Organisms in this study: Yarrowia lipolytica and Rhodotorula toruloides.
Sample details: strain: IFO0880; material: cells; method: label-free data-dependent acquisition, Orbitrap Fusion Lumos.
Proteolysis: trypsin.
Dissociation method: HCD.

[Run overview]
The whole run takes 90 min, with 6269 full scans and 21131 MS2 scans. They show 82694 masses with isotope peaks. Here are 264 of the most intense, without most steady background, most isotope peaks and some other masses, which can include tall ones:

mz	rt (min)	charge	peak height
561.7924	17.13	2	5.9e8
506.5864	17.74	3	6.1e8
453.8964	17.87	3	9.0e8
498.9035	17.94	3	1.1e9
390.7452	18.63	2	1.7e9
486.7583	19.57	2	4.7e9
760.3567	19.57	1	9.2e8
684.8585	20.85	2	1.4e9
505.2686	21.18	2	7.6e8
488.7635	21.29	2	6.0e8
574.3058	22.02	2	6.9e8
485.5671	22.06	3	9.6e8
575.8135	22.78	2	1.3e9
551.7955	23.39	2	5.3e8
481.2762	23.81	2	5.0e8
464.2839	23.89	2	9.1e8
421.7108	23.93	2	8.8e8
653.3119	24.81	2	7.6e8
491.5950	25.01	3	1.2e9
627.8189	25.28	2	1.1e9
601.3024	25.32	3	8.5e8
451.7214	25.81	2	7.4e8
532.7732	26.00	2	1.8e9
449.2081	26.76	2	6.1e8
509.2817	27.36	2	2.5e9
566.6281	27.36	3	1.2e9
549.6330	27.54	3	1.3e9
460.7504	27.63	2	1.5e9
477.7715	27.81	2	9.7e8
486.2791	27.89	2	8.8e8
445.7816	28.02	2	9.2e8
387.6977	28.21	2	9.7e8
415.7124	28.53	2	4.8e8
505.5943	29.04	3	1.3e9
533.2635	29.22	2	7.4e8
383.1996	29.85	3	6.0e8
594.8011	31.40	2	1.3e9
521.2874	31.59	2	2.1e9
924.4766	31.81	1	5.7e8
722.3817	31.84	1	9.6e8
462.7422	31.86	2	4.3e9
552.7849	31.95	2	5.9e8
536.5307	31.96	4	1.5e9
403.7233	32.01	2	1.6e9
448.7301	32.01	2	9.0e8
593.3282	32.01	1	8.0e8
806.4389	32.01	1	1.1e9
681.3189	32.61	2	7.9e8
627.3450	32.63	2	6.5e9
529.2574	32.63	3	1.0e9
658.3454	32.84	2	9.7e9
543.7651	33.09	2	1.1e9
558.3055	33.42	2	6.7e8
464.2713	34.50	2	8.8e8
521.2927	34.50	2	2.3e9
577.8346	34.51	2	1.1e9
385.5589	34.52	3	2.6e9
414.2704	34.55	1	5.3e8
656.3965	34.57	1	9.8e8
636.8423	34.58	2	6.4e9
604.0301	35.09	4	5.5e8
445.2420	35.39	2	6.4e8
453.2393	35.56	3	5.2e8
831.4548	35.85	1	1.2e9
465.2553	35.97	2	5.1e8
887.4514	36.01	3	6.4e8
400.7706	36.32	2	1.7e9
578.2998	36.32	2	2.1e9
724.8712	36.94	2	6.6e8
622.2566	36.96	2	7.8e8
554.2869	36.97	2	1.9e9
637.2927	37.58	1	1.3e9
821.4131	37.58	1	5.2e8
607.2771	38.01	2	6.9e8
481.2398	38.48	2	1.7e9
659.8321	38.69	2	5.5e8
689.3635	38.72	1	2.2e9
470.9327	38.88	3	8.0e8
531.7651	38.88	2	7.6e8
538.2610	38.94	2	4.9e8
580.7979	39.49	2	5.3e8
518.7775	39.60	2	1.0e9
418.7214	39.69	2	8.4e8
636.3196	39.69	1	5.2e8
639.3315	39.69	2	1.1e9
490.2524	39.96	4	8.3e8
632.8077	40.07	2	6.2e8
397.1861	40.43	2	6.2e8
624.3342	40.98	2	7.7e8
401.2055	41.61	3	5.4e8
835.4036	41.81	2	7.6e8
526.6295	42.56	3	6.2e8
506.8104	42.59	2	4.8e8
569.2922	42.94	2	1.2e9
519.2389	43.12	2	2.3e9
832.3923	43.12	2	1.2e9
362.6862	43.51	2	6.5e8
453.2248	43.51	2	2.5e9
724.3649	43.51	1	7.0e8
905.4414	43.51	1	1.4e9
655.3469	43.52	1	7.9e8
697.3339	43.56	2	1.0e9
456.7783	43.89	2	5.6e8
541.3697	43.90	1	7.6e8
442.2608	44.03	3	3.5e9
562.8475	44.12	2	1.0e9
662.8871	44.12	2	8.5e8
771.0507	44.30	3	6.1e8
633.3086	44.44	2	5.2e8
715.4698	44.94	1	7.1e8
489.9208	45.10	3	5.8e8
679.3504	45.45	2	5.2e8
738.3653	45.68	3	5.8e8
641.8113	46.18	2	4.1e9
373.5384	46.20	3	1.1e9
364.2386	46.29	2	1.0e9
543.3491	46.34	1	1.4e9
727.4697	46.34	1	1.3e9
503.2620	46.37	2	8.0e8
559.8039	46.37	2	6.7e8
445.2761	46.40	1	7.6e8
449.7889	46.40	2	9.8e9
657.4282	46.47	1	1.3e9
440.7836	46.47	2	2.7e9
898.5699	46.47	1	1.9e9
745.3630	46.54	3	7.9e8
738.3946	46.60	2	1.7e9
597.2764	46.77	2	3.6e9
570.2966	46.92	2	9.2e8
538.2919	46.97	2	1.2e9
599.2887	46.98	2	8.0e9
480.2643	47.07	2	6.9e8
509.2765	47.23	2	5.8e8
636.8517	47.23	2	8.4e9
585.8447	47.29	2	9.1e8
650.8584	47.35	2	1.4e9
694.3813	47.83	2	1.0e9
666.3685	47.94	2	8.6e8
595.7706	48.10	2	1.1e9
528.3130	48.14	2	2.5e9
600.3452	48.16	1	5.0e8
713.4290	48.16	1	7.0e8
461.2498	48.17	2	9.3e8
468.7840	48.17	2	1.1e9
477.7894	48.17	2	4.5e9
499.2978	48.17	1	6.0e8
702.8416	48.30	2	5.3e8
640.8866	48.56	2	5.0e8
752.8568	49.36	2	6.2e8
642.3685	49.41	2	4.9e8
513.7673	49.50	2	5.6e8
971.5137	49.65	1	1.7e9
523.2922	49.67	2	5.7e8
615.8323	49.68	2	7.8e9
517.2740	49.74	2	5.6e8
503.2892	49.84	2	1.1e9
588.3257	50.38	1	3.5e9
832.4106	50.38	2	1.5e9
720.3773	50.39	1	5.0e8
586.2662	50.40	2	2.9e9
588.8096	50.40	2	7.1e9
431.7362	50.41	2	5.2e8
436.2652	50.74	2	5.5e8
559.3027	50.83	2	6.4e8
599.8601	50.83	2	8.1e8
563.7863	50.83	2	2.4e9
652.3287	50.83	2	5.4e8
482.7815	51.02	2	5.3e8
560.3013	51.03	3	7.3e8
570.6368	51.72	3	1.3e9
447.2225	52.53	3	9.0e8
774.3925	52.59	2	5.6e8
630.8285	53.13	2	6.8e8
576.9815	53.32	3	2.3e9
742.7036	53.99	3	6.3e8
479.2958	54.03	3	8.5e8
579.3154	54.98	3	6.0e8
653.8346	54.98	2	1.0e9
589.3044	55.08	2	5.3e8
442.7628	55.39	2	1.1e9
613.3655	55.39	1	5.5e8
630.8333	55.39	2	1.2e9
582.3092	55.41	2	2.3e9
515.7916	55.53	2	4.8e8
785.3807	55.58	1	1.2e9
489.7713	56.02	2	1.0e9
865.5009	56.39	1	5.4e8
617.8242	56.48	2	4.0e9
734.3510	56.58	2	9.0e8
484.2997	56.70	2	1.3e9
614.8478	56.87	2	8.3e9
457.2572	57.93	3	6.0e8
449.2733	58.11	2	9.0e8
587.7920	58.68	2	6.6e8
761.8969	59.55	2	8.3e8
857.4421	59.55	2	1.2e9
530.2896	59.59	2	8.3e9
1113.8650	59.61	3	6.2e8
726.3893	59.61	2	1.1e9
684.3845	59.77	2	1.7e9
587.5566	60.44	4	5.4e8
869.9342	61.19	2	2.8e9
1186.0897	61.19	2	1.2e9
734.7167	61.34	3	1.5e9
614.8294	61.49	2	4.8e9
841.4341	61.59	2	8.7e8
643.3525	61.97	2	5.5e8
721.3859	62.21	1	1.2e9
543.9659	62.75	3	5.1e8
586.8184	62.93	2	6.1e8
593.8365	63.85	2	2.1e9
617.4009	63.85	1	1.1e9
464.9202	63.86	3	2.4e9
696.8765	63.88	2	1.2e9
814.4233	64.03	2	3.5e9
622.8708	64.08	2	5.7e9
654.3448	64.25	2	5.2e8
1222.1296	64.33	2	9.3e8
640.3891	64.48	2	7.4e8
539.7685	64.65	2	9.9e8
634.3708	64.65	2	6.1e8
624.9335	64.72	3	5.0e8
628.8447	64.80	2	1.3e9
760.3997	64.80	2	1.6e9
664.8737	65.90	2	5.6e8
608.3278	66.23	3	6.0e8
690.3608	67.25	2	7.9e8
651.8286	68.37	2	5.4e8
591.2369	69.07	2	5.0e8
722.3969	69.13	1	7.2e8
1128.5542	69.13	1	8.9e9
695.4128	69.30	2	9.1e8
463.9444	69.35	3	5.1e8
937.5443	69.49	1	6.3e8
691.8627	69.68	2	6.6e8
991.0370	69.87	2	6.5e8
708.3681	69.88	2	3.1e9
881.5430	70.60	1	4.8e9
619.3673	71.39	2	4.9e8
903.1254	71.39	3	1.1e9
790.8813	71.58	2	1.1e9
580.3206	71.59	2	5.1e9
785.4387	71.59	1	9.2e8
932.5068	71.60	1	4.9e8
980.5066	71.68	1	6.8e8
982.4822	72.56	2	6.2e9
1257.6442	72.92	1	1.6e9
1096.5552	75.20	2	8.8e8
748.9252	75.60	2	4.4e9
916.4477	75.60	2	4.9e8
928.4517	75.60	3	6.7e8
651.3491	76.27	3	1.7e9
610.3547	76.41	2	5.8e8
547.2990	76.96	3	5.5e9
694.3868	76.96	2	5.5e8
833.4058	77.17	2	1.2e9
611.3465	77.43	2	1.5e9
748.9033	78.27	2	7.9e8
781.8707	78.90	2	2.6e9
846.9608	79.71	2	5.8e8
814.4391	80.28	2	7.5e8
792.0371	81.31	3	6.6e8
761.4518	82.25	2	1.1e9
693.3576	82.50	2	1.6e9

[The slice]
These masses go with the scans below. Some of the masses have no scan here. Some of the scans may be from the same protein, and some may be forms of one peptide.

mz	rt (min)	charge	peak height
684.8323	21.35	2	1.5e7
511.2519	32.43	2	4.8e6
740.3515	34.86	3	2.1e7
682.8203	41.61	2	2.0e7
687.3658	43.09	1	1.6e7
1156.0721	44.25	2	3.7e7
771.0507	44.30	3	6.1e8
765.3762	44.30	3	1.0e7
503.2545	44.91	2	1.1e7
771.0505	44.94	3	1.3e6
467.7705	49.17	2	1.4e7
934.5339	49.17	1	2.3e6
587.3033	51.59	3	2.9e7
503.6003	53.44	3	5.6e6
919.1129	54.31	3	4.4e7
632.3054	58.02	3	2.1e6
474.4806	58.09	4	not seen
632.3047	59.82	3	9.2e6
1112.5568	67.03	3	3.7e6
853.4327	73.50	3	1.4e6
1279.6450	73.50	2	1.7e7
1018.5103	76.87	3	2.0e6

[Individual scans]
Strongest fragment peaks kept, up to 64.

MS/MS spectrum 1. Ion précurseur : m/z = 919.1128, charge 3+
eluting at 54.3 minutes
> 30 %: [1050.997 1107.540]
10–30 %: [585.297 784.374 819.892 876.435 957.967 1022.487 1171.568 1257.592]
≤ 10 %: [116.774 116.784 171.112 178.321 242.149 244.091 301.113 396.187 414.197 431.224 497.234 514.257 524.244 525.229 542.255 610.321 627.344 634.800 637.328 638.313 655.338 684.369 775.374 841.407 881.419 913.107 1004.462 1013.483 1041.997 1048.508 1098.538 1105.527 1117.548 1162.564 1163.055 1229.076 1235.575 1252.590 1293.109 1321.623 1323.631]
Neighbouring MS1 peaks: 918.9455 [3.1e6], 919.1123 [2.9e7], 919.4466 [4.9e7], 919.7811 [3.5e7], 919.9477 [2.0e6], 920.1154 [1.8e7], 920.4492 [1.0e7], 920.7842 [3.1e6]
Fragment annotation: 171.112 -> b2 | 242.149 -> b3 | 244.091 -> internal DQ | 301.113 -> internal GDQ | 396.187 -> b5-H2O | 414.197 -> b5 | 524.244 -> b6-H2O | 525.229 -> b6-NH3 | 542.255 -> b6 | 627.344 -> a7 | 634.800 -> y12++ | 637.328 -> b7-H2O | 638.313 -> b7-NH3 | 655.338 -> b7 | 775.374 -> y15-H2O++ | 784.374 -> y15++ | 819.892 -> y16++ | 841.407 -> b9 | 876.435 -> y17++ | 881.419 -> y26+++ | 913.107 -> p-H2O+++ | 957.967 -> y18++ | 1004.462 -> b10 | 1013.483 -> y19-H2O++ | 1022.487 -> y19++ | 1041.997 -> y20-H2O++ | 1050.997 -> y20++ | 1098.538 -> y21-H2O++ | 1107.540 -> y21++ | 1117.548 -> b11 | 1162.564 -> y22-H2O++ | 1163.055 -> y22-NH3++ | 1171.568 -> y22++ | 1229.076 -> y23++ | 1257.592 -> y24++ | 1293.109 -> y25++ | 1321.623 -> y26++
First choice: LGAGDQLGEYIAPTTSSSSGNSAPYRR
Match confidence: 99%
Protein: Rho GTPase (Rt10032_c01g0248, A0A511K7A8)
Likely also present: SALNQAFGGGSYVPPSER, charge 2, m/z 918.95; its peaks: 514.257 -> b5 | 585.297 -> b6 | 684.369 -> y6 | 1048.508 -> y10 | 1105.527 -> y11 | 1252.590 -> b13 | 1323.631 -> y13

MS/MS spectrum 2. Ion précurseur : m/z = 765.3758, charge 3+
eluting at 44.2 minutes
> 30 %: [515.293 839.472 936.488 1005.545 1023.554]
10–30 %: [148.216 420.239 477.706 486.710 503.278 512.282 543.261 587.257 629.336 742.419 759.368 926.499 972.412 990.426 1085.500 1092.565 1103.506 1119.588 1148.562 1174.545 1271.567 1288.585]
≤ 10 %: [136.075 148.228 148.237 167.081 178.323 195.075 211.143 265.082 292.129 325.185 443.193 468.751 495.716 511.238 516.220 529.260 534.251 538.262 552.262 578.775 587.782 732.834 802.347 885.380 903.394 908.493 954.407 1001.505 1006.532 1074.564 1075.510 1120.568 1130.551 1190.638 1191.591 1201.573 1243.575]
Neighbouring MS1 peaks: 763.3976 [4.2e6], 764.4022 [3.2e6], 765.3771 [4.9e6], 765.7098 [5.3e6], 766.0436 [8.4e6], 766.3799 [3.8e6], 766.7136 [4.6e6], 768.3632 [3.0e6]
Fragment annotation: 136.075 -> imm. Y | 167.081 -> internal N[Ammonia-loss]P-CO | 195.075 -> internal N[Ammonia-loss]P | 211.143 -> internal PL | 292.129 -> b2 | 325.185 -> internal PLN | 420.239 -> y8++ | 443.193 -> b9-H2O++ | 486.710 -> b10-H2O++ | 495.716 -> b10++ | 503.278 -> y10-H2O++ | 512.282 -> y10++ | 515.293 -> y5 | 516.220 -> b4 | 552.262 -> b11++ | 578.775 -> b12-H2O++ | 587.257 -> b5 | 587.782 -> b12++ | 629.336 -> y6 | 742.419 -> y7 | 759.368 -> p-H2O+++ | 802.347 -> b8 | 839.472 -> y8 | 885.380 -> b9-H2O | 903.394 -> b9 | 908.493 -> y9-H2O | 926.499 -> y9 | 972.412 -> b10-H2O | 990.426 -> b10 | 1005.545 -> y10-H2O | 1006.532 -> y10-NH3 | 1023.554 -> y10 | 1075.510 -> a11 | 1085.500 -> b11-H2O | 1103.506 -> b11 | 1120.568 -> y11 | 1174.545 -> b12 | 1243.575 -> a13 | 1271.567 -> b13
First choice: YQSHAGSATSLAN[Ammonia-loss]PSPLNPAATR
Match confidence: 90%
Protein: Rho GTPase (Rt10032_c01g0248, A0A511K7A8)

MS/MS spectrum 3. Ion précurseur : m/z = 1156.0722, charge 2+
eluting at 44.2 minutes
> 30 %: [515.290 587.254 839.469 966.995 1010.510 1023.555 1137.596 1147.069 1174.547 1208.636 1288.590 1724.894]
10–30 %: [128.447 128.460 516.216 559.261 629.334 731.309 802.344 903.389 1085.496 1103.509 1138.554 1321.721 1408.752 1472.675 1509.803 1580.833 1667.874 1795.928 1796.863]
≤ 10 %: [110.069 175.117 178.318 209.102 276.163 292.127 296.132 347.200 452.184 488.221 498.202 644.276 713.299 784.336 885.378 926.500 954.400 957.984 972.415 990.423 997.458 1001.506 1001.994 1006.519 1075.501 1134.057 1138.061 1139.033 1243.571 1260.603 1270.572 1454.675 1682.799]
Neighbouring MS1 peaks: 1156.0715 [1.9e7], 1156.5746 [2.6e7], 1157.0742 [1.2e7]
Relative to scan 2, this peptide measures about 17.02 Da heavier. Recurring here: that scan's b10, b11, b12, y5, y6, y8, y9 and y10. Moved by the same mass: scan 2's b13 to 1288.590, y11 to 1137.596.
Fragment annotation: 110.069 -> imm. H | 175.117 -> y1 | 209.102 -> internal HA | 276.163 -> y2 | 292.127 -> b2 | 296.132 -> internal SHA | 347.200 -> y3 | 488.221 -> a4 | 498.202 -> b4-H2O | 515.290 -> y5 | 516.216 -> b4 | 559.261 -> a5 | 587.254 -> b5 | 629.334 -> y6 | 644.276 -> b6 | 713.299 -> b7-H2O | 731.309 -> b7 | 784.336 -> b8-H2O | 802.344 -> b8 | 839.469 -> y8 | 885.378 -> b9-H2O | 903.389 -> b9 | 926.500 -> y9 | 957.984 -> y20-H2O++ | 966.995 -> y20++ | 972.415 -> b10-H2O | 990.423 -> b10 | 1001.506 -> y21-H2O++ | 1001.994 -> y21-NH3++ | 1006.519 -> y10-NH3 | 1010.510 -> y21++ | 1023.555 -> y10 | 1085.496 -> b11-H2O | 1103.509 -> b11 | 1137.596 -> y11 | 1147.069 -> p-H2O++ | 1174.547 -> b12 | 1208.636 -> y12 | 1270.572 -> b13-H2O | 1288.590 -> b13 | 1321.721 -> y13 | 1408.752 -> y14 | 1454.675 -> b15-H2O | 1472.675 -> b15 | 1509.803 -> y15 | 1580.833 -> y16 | 1667.874 -> y17 | 1682.799 -> b17 | 1724.894 -> y18 | 1795.928 -> y19 | 1796.863 -> b18
First choice: YQSHAGSATSLANPSPLNPAATR
Match confidence: 99%
Protein: Rho GTPase (Rt10032_c01g0248, A0A511K7A8)

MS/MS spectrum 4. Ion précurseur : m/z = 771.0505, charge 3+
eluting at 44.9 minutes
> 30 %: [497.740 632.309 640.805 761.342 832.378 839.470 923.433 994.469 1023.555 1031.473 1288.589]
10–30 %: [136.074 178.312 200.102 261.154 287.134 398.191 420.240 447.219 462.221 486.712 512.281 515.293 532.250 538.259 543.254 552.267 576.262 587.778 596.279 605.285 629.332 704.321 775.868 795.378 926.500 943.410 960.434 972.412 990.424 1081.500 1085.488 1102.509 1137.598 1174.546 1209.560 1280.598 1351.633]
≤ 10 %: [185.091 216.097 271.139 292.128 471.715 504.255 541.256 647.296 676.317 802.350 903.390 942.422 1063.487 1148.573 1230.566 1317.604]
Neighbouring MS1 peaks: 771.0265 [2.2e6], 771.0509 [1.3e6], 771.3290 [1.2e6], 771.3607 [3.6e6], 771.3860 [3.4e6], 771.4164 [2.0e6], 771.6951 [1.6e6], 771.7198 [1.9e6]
Same neutral mass as scan 3, in a different charge state. Recurring here: scan 3's b12, b13, y5, y6, y8, y9, y10 and y11.
Fragment annotation: 136.074 -> imm. Y | 216.097 -> internal AGS | 287.134 -> internal AGSA | 292.128 -> b2 | 420.240 -> y8++ | 486.712 -> b10-H2O++ | 512.281 -> y10++ | 515.293 -> y5 | 543.254 -> b11-H2O++ | 587.778 -> b12++ | 629.332 -> y6 | 802.350 -> b8 | 839.470 -> y8 | 903.390 -> b9 | 926.500 -> y9 | 972.412 -> b10-H2O | 990.424 -> b10 | 1023.555 -> y10 | 1137.598 -> y11 | 1174.546 -> b12 | 1288.589 -> b13
First choice: YQSHAGSATSLANPSPLNPAATR
Match confidence: 99%
Protein: Rho GTPase (Rt10032_c01g0248, A0A511K7A8)

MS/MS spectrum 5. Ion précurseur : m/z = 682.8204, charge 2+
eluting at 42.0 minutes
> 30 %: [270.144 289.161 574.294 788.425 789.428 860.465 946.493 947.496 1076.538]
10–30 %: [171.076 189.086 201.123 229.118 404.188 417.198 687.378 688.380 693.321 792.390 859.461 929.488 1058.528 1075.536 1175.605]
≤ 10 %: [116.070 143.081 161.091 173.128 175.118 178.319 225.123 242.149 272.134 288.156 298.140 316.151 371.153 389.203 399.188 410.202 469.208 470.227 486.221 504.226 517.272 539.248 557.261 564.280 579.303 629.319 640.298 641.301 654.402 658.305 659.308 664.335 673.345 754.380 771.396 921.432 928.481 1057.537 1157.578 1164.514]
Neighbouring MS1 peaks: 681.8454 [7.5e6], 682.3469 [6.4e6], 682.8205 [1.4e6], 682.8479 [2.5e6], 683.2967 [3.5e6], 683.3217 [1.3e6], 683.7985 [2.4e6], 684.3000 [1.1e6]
Fragment annotation: 173.128 -> a2 | 175.118 -> y1 | 201.123 -> b2 | 288.156 -> a3 | 298.140 -> b3-H2O | 316.151 -> b3 | 564.280 -> y4 | 629.319 -> y5-CH4SO | 693.321 -> y5 | 792.390 -> y6 | 921.432 -> y7 | 1164.514 -> y9
First choice: LSDQEVEEM[Oxidation]IR
Match confidence: 90%
Protein: RHTO0S01e03026g1_1 (FGENESH: predicted gene_10.223, A0A061AJW1)
Likely also present: STVESATIGIDNR, charge 2, m/z 681.85; its peaks: 189.086 -> b2 | 289.161 -> y2 | 404.188 -> y3 | 417.198 -> b4 | 504.226 -> b5 | 517.272 -> y4 | 574.294 -> y5 | 687.378 -> y6 | 788.425 -> y7 | 859.461 -> y8 | 946.493 -> y9 | 1075.536 -> y10

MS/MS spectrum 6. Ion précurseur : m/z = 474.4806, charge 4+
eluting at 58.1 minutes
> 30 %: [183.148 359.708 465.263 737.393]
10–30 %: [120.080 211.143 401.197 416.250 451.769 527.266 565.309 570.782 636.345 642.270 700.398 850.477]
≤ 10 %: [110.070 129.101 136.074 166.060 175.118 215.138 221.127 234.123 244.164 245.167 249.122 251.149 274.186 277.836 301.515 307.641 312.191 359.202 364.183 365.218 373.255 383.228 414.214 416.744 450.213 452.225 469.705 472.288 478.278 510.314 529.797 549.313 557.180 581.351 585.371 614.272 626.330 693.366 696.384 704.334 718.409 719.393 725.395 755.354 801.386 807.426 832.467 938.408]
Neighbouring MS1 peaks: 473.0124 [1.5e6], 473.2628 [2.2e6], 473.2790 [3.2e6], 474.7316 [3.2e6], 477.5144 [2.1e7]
Fragment annotation: 110.070 -> imm. H | 136.074 -> imm. Y | 175.118 -> y1 | 251.149 -> b2 | 274.186 -> y2 | 277.836 -> y7+++ | 301.515 -> y8+++ | 359.708 -> y6++ | 373.255 -> y3 | 414.214 -> b3 | 416.250 -> y7++ | 451.769 -> y8++ | 510.314 -> y4 | 527.266 -> y9++ | 570.782 -> y10++ | 581.351 -> y5 | 614.272 -> a4 | 642.270 -> b4 | 718.409 -> y6 | 755.354 -> b5
First choice: IHYC[Nethylmaleimide]ISC[Trioxidation]AIHAHVVR
Match confidence: 90%
Protein: 40S ribosomal protein S26 (FGENESH: predicted gene_6.258, A0A0K3CG32)

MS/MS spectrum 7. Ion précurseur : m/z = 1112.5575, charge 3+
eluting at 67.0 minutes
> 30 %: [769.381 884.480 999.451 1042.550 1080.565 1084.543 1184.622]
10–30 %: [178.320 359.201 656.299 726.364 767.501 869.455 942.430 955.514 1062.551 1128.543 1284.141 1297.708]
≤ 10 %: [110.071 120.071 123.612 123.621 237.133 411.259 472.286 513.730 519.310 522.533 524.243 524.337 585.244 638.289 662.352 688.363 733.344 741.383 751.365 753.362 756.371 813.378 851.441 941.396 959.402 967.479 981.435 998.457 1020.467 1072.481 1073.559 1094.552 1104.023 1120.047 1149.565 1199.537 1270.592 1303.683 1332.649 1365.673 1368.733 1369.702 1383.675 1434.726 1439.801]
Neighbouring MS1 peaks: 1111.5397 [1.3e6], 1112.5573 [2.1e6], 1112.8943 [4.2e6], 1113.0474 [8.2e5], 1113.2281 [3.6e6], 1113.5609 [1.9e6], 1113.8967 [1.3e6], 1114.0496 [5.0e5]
Fragment annotation: 110.071 -> imm. H | 237.133 -> b2 | 359.201 -> y3 | 472.286 -> y4 | 638.289 -> b7-H2O | 656.299 -> b7 | 688.363 -> y6 | 741.383 -> a8 | 751.365 -> b8-H2O | 769.381 -> b8 | 884.480 -> y8 | 955.514 -> y9 | 967.479 -> b10 | 1042.550 -> y10 | 1062.551 -> b11-H2O | 1080.565 -> b11 | 1120.047 -> y24-NH3++ | 1128.543 -> y24++ | 1184.622 -> y12 | 1284.141 -> y27++ | 1297.708 -> y13 | 1368.733 -> y14 | 1434.726 -> b15-H2O
First choice: HVSSSSAIPTLPSTSASNGDAAIAASAPVSELPSR
Match confidence: 90%
Protein: BY PROTMAP: gi|342321207|gb|EGU13142.1| Mitochondrial outer membrane protein IML2 [Rhodotorula glutinis ATCC 204091] (FGENESH: predicted gene_12.109, A0A0K3CM87)

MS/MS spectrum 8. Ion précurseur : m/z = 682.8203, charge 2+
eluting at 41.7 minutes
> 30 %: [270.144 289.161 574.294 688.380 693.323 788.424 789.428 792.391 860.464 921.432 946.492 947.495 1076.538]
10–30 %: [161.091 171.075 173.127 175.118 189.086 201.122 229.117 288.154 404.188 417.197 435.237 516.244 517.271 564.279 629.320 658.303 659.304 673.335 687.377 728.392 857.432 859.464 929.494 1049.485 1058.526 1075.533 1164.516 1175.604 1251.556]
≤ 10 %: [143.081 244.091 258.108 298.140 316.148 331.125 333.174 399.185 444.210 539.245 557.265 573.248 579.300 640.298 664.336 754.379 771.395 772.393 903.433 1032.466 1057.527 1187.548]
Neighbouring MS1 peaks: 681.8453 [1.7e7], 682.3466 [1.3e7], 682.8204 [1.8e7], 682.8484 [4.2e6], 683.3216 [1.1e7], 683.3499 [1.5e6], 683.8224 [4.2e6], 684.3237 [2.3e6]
The same precursor as scan 5 and at about the same time. Shared peaks include that scan's b2, b3, y1, y4, y5, y6, y7 and y9.
Fragment annotation: 173.127 -> a2 | 175.118 -> y1 | 201.122 -> b2 | 288.154 -> a3 | 298.140 -> b3-H2O | 316.148 -> b3 | 331.125 -> internal SDQ | 435.237 -> y3 | 444.210 -> b4 | 516.244 -> y8-H2O++ | 564.279 -> y4 | 573.248 -> b5 | 629.320 -> y5-CH4SO | 693.323 -> y5 | 728.392 -> y6-CH4SO | 792.391 -> y6 | 857.432 -> y7-CH4SO | 903.433 -> y7-H2O | 921.432 -> y7 | 1032.466 -> y8-NH3 | 1049.485 -> y8 | 1164.516 -> y9 | 1187.548 -> y10-CH4SO | 1251.556 -> y10
First choice: LSDQEVEEM[Oxidation]IR
Match confidence: 99%
Protein: RHTO0S01e03026g1_1 (FGENESH: predicted gene_10.223, A0A061AJW1)
Likely also present: STVESATIGIDNR, charge 2, m/z 681.85; its peaks: 189.086 -> b2 | 289.161 -> y2 | 404.188 -> y3 | 417.197 -> b4 | 517.271 -> y4 | 574.294 -> y5 | 687.377 -> y6 | 788.424 -> y7 | 859.464 -> y8 | 946.492 -> y9 | 1075.533 -> y10

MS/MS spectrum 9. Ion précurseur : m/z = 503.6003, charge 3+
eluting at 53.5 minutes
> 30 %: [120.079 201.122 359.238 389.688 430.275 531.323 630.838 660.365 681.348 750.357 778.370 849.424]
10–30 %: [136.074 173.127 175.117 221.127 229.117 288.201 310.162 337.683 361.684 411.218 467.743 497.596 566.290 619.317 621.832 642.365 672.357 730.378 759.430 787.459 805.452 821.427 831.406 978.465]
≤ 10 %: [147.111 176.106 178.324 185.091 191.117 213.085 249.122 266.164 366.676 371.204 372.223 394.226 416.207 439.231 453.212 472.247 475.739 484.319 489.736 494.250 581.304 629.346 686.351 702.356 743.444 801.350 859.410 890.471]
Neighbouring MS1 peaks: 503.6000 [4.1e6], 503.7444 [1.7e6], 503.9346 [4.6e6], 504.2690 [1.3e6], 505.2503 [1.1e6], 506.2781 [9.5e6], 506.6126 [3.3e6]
Fragment annotation: 120.079 -> imm. F | 173.127 -> internal TV-CO | 175.117 -> y1 | 201.122 -> internal TV | 221.127 -> a2 | 229.117 -> internal VE | 249.122 -> b2 | 266.164 -> y5++ | 288.201 -> y2 | 310.162 -> b5++ | 359.238 -> y3 | 366.676 -> b6-H2O++ | 371.204 -> internal VRN[Deamidated] | 416.207 -> b7-H2O++ | 430.275 -> y4 | 472.247 -> internal TVRN[Deamidated] | 489.736 -> b8++ | 494.250 -> y9-H2O++ | 497.596 -> p-H2O+++ | 531.323 -> y5 | 581.304 -> y10++ | 619.317 -> b5 | 621.832 -> y11-H2O++ | 630.838 -> y11++ | 660.365 -> y6 | 672.357 -> y12-H2O++ | 750.357 -> b6 | 759.430 -> y7 | 821.427 -> a7 | 831.406 -> b7-H2O | 849.424 -> b7 | 890.471 -> y8 | 978.465 -> b8
First choice: FTVRN[Deamidated]MVETAAIR
Match confidence: 99%
Protein: 40S ribosomal protein S26 (FGENESH: predicted gene_6.258, A0A0K3CG32)

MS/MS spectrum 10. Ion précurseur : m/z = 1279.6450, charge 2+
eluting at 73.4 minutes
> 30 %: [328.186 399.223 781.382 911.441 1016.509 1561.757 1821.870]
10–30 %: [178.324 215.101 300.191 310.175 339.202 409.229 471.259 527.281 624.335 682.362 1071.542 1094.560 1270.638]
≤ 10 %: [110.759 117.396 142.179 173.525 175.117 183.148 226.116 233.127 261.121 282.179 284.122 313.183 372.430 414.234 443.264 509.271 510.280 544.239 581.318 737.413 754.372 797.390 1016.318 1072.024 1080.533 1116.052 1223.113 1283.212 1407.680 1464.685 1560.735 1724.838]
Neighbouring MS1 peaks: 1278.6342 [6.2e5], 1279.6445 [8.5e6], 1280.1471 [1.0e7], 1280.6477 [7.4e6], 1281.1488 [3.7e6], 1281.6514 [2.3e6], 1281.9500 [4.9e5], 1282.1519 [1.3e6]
Fragment annotation: 175.117 -> y1 | 215.101 -> b2 | 233.127 -> internal PY-CO | 261.121 -> internal PY | 284.122 -> internal PGE | 300.191 -> a3 | 310.175 -> b3-H2O | 328.186 -> b3 | 339.202 -> internal QPL | 399.223 -> b4 | 409.229 -> y3 | 414.234 -> internal TLAQ | 471.259 -> internal PLPY | 509.271 -> b5-H2O | 510.280 -> y4 | 527.281 -> b5 | 544.239 -> internal PYPGE | 581.318 -> y5 | 624.335 -> b6 | 682.362 -> y6 | 737.413 -> b7 | 781.382 -> y15++ | 797.390 -> y7 | 911.441 -> y17++ | 1016.509 -> y19++ | 1071.542 -> y20-H2O++ | 1072.024 -> y20-NH3++ | 1080.533 -> y20++ | 1094.560 -> y10 | 1116.052 -> y21++ | 1223.113 -> y23++ | 1270.638 -> p-H2O++ | 1407.680 -> y13 | 1464.685 -> y14 | 1561.757 -> y15 | 1724.838 -> y16 | 1821.870 -> y17
First choice: [Acetyl]-ATLAQPLPYPGEPSPSLDTATPHR
Match confidence: 99%
Protein: FGENESH: predicted gene_17.86 protein (FGENESH: predicted gene_17.86, A0A0K3CRN6)

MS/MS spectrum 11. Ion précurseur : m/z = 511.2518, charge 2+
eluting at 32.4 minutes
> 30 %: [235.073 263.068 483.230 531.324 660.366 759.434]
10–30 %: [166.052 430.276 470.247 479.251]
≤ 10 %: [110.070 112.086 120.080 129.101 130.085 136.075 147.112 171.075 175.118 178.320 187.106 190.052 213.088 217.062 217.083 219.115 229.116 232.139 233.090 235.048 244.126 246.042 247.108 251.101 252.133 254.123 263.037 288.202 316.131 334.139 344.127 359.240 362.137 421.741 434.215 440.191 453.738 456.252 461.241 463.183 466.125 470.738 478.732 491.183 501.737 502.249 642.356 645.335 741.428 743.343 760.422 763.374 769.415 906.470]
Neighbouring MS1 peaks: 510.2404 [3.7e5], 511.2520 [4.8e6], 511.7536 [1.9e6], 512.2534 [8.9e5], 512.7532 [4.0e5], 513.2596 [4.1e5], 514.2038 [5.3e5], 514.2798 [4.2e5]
Against scan 9, the neutral mass is about 487.29 Da lighter. The peaks in common include scan 9's y1, y2, y3, y4, y5, y6 and y7. Moved by the same mass: that scan's b6 to 263.068 (b2 here), b7 to 362.137 (b3 here), b8 to 491.183 (b4 here).
Fragment annotation: 112.086 -> imm. R-NH3 | 175.118 -> y1 | 219.115 -> internal M[Oxidation]V-CO | 229.116 -> internal VE | 235.073 -> a2 | 244.126 -> internal TAA | 246.042 -> b2-NH3 | 247.108 -> internal M[Oxidation]V | 263.068 -> b2 | 288.202 -> y2 | 334.139 -> a3 | 344.127 -> b3-H2O | 359.240 -> y3 | 362.137 -> b3 | 421.741 -> y8-CH4SO++ | 430.276 -> y4 | 453.738 -> y8++ | 463.183 -> a4 | 479.251 -> p-CH4SO++ | 491.183 -> b4 | 502.249 -> p-H2O++ | 531.324 -> y5 | 642.356 -> y6-H2O | 660.366 -> y6 | 741.428 -> y7-H2O | 759.434 -> y7 | 906.470 -> y8
First choice: N[Deamidated]M[Oxidation]VETAAIR
Match confidence: 99%
Protein: 40S ribosomal protein S26 (FGENESH: predicted gene_6.258, A0A0K3CG32)

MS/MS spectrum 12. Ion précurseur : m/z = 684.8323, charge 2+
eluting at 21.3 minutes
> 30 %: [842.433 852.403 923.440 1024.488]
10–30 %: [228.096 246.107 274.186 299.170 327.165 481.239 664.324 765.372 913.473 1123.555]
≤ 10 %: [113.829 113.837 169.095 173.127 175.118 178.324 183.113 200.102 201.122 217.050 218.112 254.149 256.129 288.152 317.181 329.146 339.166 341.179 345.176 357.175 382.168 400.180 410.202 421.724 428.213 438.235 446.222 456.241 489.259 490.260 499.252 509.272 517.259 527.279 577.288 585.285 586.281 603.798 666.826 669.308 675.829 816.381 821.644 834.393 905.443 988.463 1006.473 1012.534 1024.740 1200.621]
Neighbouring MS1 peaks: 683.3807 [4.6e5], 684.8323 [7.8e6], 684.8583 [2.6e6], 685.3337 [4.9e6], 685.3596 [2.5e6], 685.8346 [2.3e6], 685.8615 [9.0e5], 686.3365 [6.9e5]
Fragment annotation: 173.127 -> internal TV-CO | 175.118 -> y1 | 183.113 -> internal TV-H2O | 201.122 -> internal TV | 218.112 -> a3 | 228.096 -> b3-H2O | 246.107 -> b3 | 274.186 -> y2 | 317.181 -> a4 | 327.165 -> b4-H2O | 345.176 -> b4 | 428.213 -> b5-H2O | 446.222 -> b5 | 490.260 -> y4 | 499.252 -> b6-H2O | 517.259 -> b6 | 577.288 -> y5 | 586.281 -> b7-H2O | 603.798 -> y12-H2O++ | 664.324 -> y6 | 675.829 -> p-H2O++ | 765.372 -> y7 | 834.393 -> y8-H2O | 852.403 -> y8 | 923.440 -> y9 | 1006.473 -> y10-H2O | 1024.488 -> y10 | 1123.555 -> y11
First choice: SGTVTASTSSTDVR
Match confidence: 99%
Protein: BY PROTMAP: gi|342318924|gb|EGU10880.1| Proteophosphoglycan ppg4 [Rhodotorula glutinis ATCC 204091] (FGENESH: predicted gene_15.235, A0A0K3CQ17)

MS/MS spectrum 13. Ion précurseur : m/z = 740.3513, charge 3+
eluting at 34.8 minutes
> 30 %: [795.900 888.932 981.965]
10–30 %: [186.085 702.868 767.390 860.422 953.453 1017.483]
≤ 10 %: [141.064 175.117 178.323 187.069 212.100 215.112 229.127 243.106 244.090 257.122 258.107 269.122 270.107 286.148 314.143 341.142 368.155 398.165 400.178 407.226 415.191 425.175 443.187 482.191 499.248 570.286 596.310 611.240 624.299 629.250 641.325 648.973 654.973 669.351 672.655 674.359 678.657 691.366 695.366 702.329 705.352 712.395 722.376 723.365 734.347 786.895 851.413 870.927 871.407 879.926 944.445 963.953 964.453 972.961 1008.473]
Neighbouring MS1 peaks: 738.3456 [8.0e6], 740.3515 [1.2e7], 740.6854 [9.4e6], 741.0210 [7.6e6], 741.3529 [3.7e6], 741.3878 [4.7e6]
Fragment annotation: 175.117 -> y1 | 186.085 -> b3 | 187.069 -> internal GE | 229.127 -> a4 | 244.090 -> internal GEG | 257.122 -> b4 | 258.107 -> internal AGE | 286.148 -> a5 | 314.143 -> b5 | 415.191 -> a6 | 425.175 -> b6-H2O | 443.187 -> b6 | 596.310 -> y11++ | 611.240 -> b8-H2O | 629.250 -> b8 | 674.359 -> y13++ | 678.657 -> y21+++ | 702.868 -> y14++ | 734.347 -> p-H2O+++ | 767.390 -> y15++ | 786.895 -> y16-H2O++ | 795.900 -> y16++ | 851.413 -> y17-H2O++ | 860.422 -> y17++ | 879.926 -> y18-H2O++ | 888.932 -> y18++ | 944.445 -> y19-H2O++ | 953.453 -> y19++ | 972.961 -> y20-H2O++ | 981.965 -> y20++ | 1008.473 -> y21-H2O++ | 1017.483 -> y21++
First choice: GGAAGEGEGEGGVSFASSGQPVRR
Match confidence: 90%
Protein: BY PROTMAP: gi|647401580|emb|CDR47921.1| RHTO0S15e03686g1_1 [Rhodosporidium toruloides] (FGENESH: predicted gene_7.386, A0A0K3CI07)

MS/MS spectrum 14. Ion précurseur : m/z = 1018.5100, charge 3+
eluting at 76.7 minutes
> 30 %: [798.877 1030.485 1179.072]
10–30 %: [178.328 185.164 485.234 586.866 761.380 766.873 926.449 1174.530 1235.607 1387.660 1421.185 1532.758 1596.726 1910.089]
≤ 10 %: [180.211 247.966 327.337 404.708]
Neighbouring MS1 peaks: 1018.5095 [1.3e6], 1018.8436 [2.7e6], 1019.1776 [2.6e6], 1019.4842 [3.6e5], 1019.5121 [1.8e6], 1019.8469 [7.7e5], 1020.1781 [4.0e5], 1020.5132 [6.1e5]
Fragment annotation: 185.164 -> a2 | 485.234 -> internal NEQL | 766.873 -> y13-CH4SO++ | 798.877 -> y13++ | 926.449 -> y7 | 1030.485 -> y17++ | 1174.530 -> y9 | 1179.072 -> y20++ | 1235.607 -> y21++ | 1421.185 -> y24++ | 1532.758 -> y13-CH4SO
First choice: IVNEQLPLSPHQTPPIDTM[Oxidation]PGWTFYR
Match confidence: 90%
Protein: Arylamine N-acetyltransferase 1 (FGENESH: predicted gene_7.465, A0A0K3CES0)

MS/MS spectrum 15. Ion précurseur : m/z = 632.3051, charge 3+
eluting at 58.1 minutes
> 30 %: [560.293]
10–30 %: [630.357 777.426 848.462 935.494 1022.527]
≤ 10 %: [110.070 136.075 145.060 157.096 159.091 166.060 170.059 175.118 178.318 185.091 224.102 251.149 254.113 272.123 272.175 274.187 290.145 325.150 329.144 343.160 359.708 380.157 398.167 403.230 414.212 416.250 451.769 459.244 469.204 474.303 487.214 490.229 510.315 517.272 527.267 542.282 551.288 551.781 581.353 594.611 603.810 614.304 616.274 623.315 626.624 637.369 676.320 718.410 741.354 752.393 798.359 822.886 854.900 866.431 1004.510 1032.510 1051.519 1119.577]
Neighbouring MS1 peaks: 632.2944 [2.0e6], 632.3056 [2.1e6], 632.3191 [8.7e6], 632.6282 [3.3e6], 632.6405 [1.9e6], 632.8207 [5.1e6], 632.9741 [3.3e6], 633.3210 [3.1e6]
Fragment annotation: 110.070 -> imm. H | 136.075 -> imm. Y | 175.118 -> y1 | 251.149 -> b2 | 274.187 -> y2 | 359.708 -> y6++ | 414.212 -> b3 | 416.250 -> y7++ | 451.769 -> y8++ | 510.315 -> y4 | 527.267 -> y9++ | 581.353 -> y5 | 594.611 -> y14+++ | 626.624 -> p-NH3+++ | 718.410 -> y6 | 741.354 -> y12++ | 822.886 -> y13++
First choice: IHYC[Nethylmaleimide]ISC[Trioxidation]AIHAHVVR
Match confidence: 40%
Alternative assignments: none of these, 60%
Protein: 40S ribosomal protein S26 (FGENESH: predicted gene_6.258, A0A0K3CG32), if the peptide is right

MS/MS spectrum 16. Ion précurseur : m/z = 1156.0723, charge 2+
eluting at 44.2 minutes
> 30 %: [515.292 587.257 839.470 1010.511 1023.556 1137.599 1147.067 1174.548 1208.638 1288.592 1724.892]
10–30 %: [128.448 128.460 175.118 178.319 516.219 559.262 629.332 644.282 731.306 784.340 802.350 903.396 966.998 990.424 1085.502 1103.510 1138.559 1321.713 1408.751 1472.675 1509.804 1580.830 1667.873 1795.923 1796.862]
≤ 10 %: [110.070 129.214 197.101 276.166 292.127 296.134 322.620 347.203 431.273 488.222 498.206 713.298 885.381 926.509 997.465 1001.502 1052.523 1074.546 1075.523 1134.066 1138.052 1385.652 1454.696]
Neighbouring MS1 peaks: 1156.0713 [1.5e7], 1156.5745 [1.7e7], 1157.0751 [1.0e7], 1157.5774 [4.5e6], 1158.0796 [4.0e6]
Same precursor as scan 3 and at about the same time. Recurring here: scan 3's y14, y15, y16, y17, y18, y19, y20++ and y21++.
Fragment annotation: 110.070 -> imm. H | 175.118 -> y1 | 276.166 -> y2 | 292.127 -> b2 | 296.134 -> internal SHA | 347.203 -> y3 | 488.222 -> a4 | 498.206 -> b4-H2O | 515.292 -> y5 | 516.219 -> b4 | 559.262 -> a5 | 587.257 -> b5 | 629.332 -> y6 | 644.282 -> b6 | 713.298 -> b7-H2O | 731.306 -> b7 | 784.340 -> b8-H2O | 802.350 -> b8 | 839.470 -> y8 | 885.381 -> b9-H2O | 903.396 -> b9 | 926.509 -> y9 | 966.998 -> y20++ | 990.424 -> b10 | 1001.502 -> y21-H2O++ | 1010.511 -> y21++ | 1023.556 -> y10 | 1074.546 -> y22++ | 1085.502 -> b11-H2O | 1103.510 -> b11 | 1137.599 -> y11 | 1147.067 -> p-H2O++ | 1174.548 -> b12 | 1208.638 -> y12 | 1288.592 -> b13 | 1321.713 -> y13 | 1385.652 -> b14 | 1408.751 -> y14 | 1472.675 -> b15 | 1509.804 -> y15 | 1580.830 -> y16 | 1667.873 -> y17 | 1724.892 -> y18 | 1795.923 -> y19 | 1796.862 -> b18
First choice: YQSHAGSATSLANPSPLNPAATR
Match confidence: 99%
Protein: Rho GTPase (Rt10032_c01g0248, A0A511K7A8)

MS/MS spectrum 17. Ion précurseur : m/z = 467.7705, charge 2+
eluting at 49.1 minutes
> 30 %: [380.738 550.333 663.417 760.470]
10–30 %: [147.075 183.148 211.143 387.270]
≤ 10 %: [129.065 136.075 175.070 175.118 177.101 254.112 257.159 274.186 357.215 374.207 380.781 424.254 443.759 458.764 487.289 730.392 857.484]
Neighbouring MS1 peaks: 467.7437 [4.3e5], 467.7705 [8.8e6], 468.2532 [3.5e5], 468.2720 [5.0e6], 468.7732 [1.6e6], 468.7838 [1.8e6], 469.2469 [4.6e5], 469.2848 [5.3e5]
Fragment annotation: 136.075 -> imm. Y | 147.075 -> a2 | 175.070 -> b2 | 175.118 -> y1 | 183.148 -> internal PL-CO | 211.143 -> internal PL | 254.112 -> b3-H2O | 257.159 -> y2-NH3 | 274.186 -> y2 | 374.207 -> internal PLY | 380.738 -> y6++ | 387.270 -> y3 | 424.254 -> y7++ | 458.764 -> p-H2O++ | 487.289 -> internal PLYI | 550.333 -> y4 | 663.417 -> y5 | 760.470 -> y6
First choice: SSPLYIVR
Match confidence: 99%
Protein: Rho GTPase (Rt10032_c01g0248, A0A511K7A8)

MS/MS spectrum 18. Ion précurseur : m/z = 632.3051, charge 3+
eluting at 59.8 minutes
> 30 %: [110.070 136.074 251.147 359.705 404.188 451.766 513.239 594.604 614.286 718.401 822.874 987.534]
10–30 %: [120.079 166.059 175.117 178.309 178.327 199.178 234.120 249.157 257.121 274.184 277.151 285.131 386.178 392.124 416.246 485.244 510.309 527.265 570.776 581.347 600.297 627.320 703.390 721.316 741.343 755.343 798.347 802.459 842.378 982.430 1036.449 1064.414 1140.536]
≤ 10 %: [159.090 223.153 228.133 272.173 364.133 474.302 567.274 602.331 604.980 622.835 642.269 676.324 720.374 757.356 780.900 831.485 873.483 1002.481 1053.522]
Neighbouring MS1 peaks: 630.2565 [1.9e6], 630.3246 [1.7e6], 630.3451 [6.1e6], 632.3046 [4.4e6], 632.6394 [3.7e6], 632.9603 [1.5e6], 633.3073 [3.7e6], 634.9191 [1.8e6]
The same neutral mass as scan 6, at another charge, but 2 min later. The peaks in common include that scan's y4, y5, y6, y6++, y7++, y8++, y9++ and y10++.
Fragment annotation: 110.070 -> imm. H | 136.074 -> imm. Y | 175.117 -> y1 | 223.153 -> a2 | 251.147 -> b2 | 274.184 -> y2 | 359.705 -> y6++ | 392.124 -> internal YC[Nethylmaleimide] | 416.246 -> y7++ | 451.766 -> y8++ | 510.309 -> y4 | 527.265 -> y9++ | 570.776 -> y10++ | 581.347 -> y5 | 594.604 -> y14+++ | 627.320 -> y11++ | 642.269 -> b4 | 718.401 -> y6 | 741.343 -> y12++ | 755.343 -> b5 | 822.874 -> y13++ | 831.485 -> y7 | 842.378 -> b6 | 1053.522 -> y9 | 1064.414 -> b8 | 1140.536 -> y10
First choice: IHYC[Nethylmaleimide]ISC[Trioxidation]AIHAHVVR
Match confidence: 90%
Protein: 40S ribosomal protein S26 (FGENESH: predicted gene_6.258, A0A0K3CG32)

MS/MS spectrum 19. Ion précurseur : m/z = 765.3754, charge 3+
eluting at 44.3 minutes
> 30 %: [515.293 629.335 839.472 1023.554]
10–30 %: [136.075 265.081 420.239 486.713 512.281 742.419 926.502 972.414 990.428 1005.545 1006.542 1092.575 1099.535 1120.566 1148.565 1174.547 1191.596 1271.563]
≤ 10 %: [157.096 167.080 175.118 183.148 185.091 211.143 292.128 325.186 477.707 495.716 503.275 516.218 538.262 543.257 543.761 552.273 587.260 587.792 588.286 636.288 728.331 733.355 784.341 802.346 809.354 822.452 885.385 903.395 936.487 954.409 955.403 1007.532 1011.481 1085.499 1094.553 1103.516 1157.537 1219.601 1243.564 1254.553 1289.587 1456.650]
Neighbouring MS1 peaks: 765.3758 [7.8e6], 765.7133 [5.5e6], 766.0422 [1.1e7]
Same precursor as scan 2 and at about the same time. The peaks in common include scan 2's y6, y7, y8, y8++, y9, y10, y10++ and y11.
Fragment annotation: 136.075 -> imm. Y | 157.096 -> internal PS-CO | 167.080 -> internal PS-H2O | 175.118 -> y1 | 183.148 -> internal PL-CO | 185.091 -> internal PS | 211.143 -> internal PL | 292.128 -> b2 | 325.186 -> internal PLN | 420.239 -> y8++ | 486.713 -> b10-H2O++ | 495.716 -> b10++ | 503.275 -> y10-H2O++ | 512.281 -> y10++ | 515.293 -> y5 | 516.218 -> b4 | 543.257 -> b11-H2O++ | 543.761 -> b11-H2O++ isotope | 552.273 -> y11-NH3++ | 587.260 -> b5 | 587.792 -> y12-NH3++ | 629.335 -> y6 | 636.288 -> b13++ | 728.331 -> b15++ | 742.419 -> y7 | 784.341 -> b8-H2O | 802.346 -> b8 | 822.452 -> y8-NH3 | 839.472 -> y8 | 885.385 -> b9-H2O | 903.395 -> b9 | 926.502 -> y9 | 972.414 -> b10-H2O | 990.428 -> b10 | 1005.545 -> y10-H2O | 1006.542 -> y10-H2O isotope | 1023.554 -> y10 | 1085.499 -> b11-H2O | 1103.516 -> b11 | 1120.566 -> y11 | 1174.547 -> b12 | 1243.564 -> a13 | 1271.563 -> b13
First choice: YQSHAGSATSLAN[Ammonia-loss]PSPLNPAATR
Match confidence: 75%
Alternative assignments: none of these, 25%
Protein: Rho GTPase (Rt10032_c01g0248, A0A511K7A8), if the peptide is right

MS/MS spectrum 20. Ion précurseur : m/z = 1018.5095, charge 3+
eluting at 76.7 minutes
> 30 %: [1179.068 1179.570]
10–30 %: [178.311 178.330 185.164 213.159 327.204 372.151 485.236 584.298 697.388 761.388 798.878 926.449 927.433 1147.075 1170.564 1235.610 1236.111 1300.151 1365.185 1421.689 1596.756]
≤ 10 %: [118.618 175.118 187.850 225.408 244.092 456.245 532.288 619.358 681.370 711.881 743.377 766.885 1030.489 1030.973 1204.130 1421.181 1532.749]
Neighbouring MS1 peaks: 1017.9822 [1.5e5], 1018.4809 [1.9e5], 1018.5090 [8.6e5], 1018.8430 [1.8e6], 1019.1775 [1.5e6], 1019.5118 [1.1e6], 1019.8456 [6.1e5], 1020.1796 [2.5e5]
Same precursor as scan 14 and at about the same time. Shared peaks include that scan's y7, y13++, y17++, y20++, y21++ and y24++.
Fragment annotation: 175.118 -> y1 | 185.164 -> a2 | 213.159 -> b2 | 244.092 -> internal NE | 327.204 -> b3 | 372.151 -> internal NEQ | 456.245 -> b4 | 485.236 -> internal NEQL | 532.288 -> internal PLSPH | 584.298 -> b5 | 697.388 -> b6 | 798.878 -> y13++ | 926.449 -> y7 | 1030.489 -> y17++ | 1147.075 -> y20-CH4SO++ | 1170.564 -> y20-NH3++ | 1179.068 -> y20++ | 1179.570 -> y20++ isotope | 1235.610 -> y21++ | 1236.111 -> y21++ isotope | 1421.181 -> y24++ | 1421.689 -> y24++ isotope | 1532.749 -> y13-CH4SO | 1596.756 -> y13
First choice: IVNEQLPLSPHQTPPIDTM[Oxidation]PGWTFYR
Match confidence: 90%
Protein: Arylamine N-acetyltransferase 1 (FGENESH: predicted gene_7.465, A0A0K3CES0)

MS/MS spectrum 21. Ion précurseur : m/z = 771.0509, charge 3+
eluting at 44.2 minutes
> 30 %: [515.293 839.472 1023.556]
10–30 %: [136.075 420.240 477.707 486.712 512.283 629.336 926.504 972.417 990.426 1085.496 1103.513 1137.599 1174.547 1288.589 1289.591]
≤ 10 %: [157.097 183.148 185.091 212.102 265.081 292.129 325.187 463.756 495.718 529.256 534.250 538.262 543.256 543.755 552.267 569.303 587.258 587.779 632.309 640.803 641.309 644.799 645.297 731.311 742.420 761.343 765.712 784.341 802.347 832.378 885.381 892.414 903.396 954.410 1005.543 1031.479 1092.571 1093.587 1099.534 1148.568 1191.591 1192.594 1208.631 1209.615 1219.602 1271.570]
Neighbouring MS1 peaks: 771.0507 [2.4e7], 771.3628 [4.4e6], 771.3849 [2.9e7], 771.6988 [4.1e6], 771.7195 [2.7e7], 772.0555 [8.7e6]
The same neutral mass as scan 16, in a different charge state and at about the same time. Recurring here: that scan's b13, y5, y6, y8, y9, y10, y11 and y12.
Fragment annotation: 136.075 -> imm. Y | 157.097 -> internal PS-CO | 185.091 -> internal PS | 212.102 -> internal NP | 292.129 -> b2 | 325.187 -> internal PLN | 420.240 -> y8++ | 463.756 -> y9++ | 486.712 -> b10-H2O++ | 495.718 -> b10++ | 512.283 -> y10++ | 515.293 -> y5 | 543.256 -> b11-H2O++ | 543.755 -> b11-H2O++ isotope | 569.303 -> y11++ | 587.258 -> b5 | 587.779 -> b12++ | 629.336 -> y6 | 644.799 -> b13++ | 645.297 -> b13++ isotope | 731.311 -> b7 | 742.420 -> y7 | 784.341 -> b8-H2O | 802.347 -> b8 | 839.472 -> y8 | 885.381 -> b9-H2O | 903.396 -> b9 | 926.504 -> y9 | 972.417 -> b10-H2O | 990.426 -> b10 | 1005.543 -> y10-H2O | 1023.556 -> y10 | 1085.496 -> b11-H2O | 1103.513 -> b11 | 1137.599 -> y11 | 1174.547 -> b12 | 1208.631 -> y12 | 1271.570 -> b13-NH3 | 1288.589 -> b13 | 1289.591 -> b13 isotope
First choice: YQSHAGSATSLANPSPLNPAATR
Match confidence: 99%
Protein: Rho GTPase (Rt10032_c01g0248, A0A511K7A8)

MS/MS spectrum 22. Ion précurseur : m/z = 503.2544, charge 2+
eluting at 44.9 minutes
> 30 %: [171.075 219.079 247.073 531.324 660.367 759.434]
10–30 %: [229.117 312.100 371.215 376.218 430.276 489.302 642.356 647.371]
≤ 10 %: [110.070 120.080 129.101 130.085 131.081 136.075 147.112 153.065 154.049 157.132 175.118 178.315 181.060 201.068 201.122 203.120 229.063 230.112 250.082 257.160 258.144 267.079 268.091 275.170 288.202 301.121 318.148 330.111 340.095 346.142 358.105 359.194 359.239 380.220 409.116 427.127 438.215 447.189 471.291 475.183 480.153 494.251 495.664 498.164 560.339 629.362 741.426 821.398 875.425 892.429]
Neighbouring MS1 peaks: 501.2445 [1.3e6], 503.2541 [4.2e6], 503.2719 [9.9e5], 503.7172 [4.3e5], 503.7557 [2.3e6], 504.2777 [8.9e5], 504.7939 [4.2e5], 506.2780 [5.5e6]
Relative to scan 11, the neutral mass is about 15.99 Da lighter. The peaks in common include that scan's y1, y2, y3, y4, y5, y6 and y7. Moved by the same mass: that scan's b2 to 247.073, b3 to 346.142, b4 to 475.183.
Fragment annotation: 175.118 -> y1 | 201.122 -> internal VE-CO | 219.079 -> a2 | 229.063 -> b2-H2O | 229.117 -> internal VE | 247.073 -> b2 | 257.160 -> y5-H2O++ | 288.202 -> y2 | 318.148 -> a3 | 346.142 -> b3 | 359.239 -> y3 | 371.215 -> y7-H2O++ | 380.220 -> y7++ | 430.276 -> y4 | 447.189 -> a4 | 475.183 -> b4 | 494.251 -> p-H2O++ | 531.324 -> y5 | 642.356 -> y6-H2O | 660.367 -> y6 | 741.426 -> y7-H2O | 759.434 -> y7
First choice: N[Deamidated]MVETAAIR
Match confidence: 99%
Protein: 40S ribosomal protein S26 (FGENESH: predicted gene_6.258, A0A0K3CG32)

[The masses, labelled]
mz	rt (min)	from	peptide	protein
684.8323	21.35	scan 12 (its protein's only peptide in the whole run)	SGTVTASTSSTDVR	BY PROTMAP: gi|342318924|gb|EGU10880.1| Proteophosphoglycan ppg4 [Rhodotorula glutinis ATCC 204091] (A0A0K3CQ17) (rests on one peptide)
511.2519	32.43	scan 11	N[Deamidated]M[Oxidation]VETAAIR	40S ribosomal protein S26 (A0A0K3CG32)
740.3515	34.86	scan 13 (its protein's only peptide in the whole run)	GGAAGEGEGEGGVSFASSGQPVRR	BY PROTMAP: gi|647401580|emb|CDR47921.1| RHTO0S15e03686g1_1 [Rhodosporidium toruloides] (A0A0K3CI07) (rests on one peptide)
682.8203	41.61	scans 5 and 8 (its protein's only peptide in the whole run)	LSDQEVEEM[Oxidation]IR	RHTO0S01e03026g1_1 (A0A061AJW1) (rests on one peptide)
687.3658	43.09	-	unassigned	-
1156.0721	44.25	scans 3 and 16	YQSHAGSATSLANPSPLNPAATR	Rho GTPase (A0A511K7A8)
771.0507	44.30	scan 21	YQSHAGSATSLANPSPLNPAATR	Rho GTPase (A0A511K7A8)
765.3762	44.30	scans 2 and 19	YQSHAGSATSLAN[Ammonia-loss]PSPLNPAATR	Rho GTPase (A0A511K7A8)
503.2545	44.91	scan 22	N[Deamidated]MVETAAIR	40S ribosomal protein S26 (A0A0K3CG32)
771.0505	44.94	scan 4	YQSHAGSATSLANPSPLNPAATR	Rho GTPase (A0A511K7A8)
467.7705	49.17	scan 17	SSPLYIVR	Rho GTPase (A0A511K7A8)
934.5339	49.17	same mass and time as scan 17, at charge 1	SSPLYIVR	Rho GTPase (A0A511K7A8)
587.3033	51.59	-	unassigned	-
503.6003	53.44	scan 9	FTVRN[Deamidated]MVETAAIR	40S ribosomal protein S26 (A0A0K3CG32)
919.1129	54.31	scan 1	LGAGDQLGEYIAPTTSSSSGNSAPYRR	Rho GTPase (A0A511K7A8)
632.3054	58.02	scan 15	IHYC[Nethylmaleimide]ISC[Trioxidation]AIHAHVVR (only a guess)	40S ribosomal protein S26 (A0A0K3CG32), if the peptide is right
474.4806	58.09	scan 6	IHYC[Nethylmaleimide]ISC[Trioxidation]AIHAHVVR	40S ribosomal protein S26 (A0A0K3CG32)
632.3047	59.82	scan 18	IHYC[Nethylmaleimide]ISC[Trioxidation]AIHAHVVR	40S ribosomal protein S26 (A0A0K3CG32)
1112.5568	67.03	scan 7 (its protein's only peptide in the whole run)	HVSSSSAIPTLPSTSASNGDAAIAASAPVSELPSR	BY PROTMAP: gi|342321207|gb|EGU13142.1| Mitochondrial outer membrane protein IML2 [Rhodotorula glutinis ATCC 204091] (A0A0K3CM87) (rests on one peptide)
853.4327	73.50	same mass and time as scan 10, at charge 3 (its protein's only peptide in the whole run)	[Acetyl]-ATLAQPLPYPGEPSPSLDTATPHR	FGENESH: predicted gene_17.86 protein (A0A0K3CRN6) (rests on one peptide)
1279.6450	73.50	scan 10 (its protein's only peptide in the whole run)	[Acetyl]-ATLAQPLPYPGEPSPSLDTATPHR	FGENESH: predicted gene_17.86 protein (A0A0K3CRN6) (rests on one peptide)
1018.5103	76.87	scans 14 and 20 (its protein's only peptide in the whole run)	IVNEQLPLSPHQTPPIDTM[Oxidation]PGWTFYR	Arylamine N-acetyltransferase 1 (A0A0K3CES0) (rests on one peptide)

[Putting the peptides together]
- Scans 1, 2, 3, 4, 16, 17 and 21: 3 peptides of Rho GTPase (Rt10032_c01g0248, A0A511K7A8). These scans cover residues 312-334, 401-427 and 496-503 of its 890 residues. Scan 19 may belong here too.
- Scans 6, 9, 11, 18 and 22: 3 peptides of 40S ribosomal protein S26 (FGENESH: predicted gene_6.258, A0A0K3CG32). These scans cover residues 80-92 and 112-126 of its 164 residues. Scan 15 may belong here too.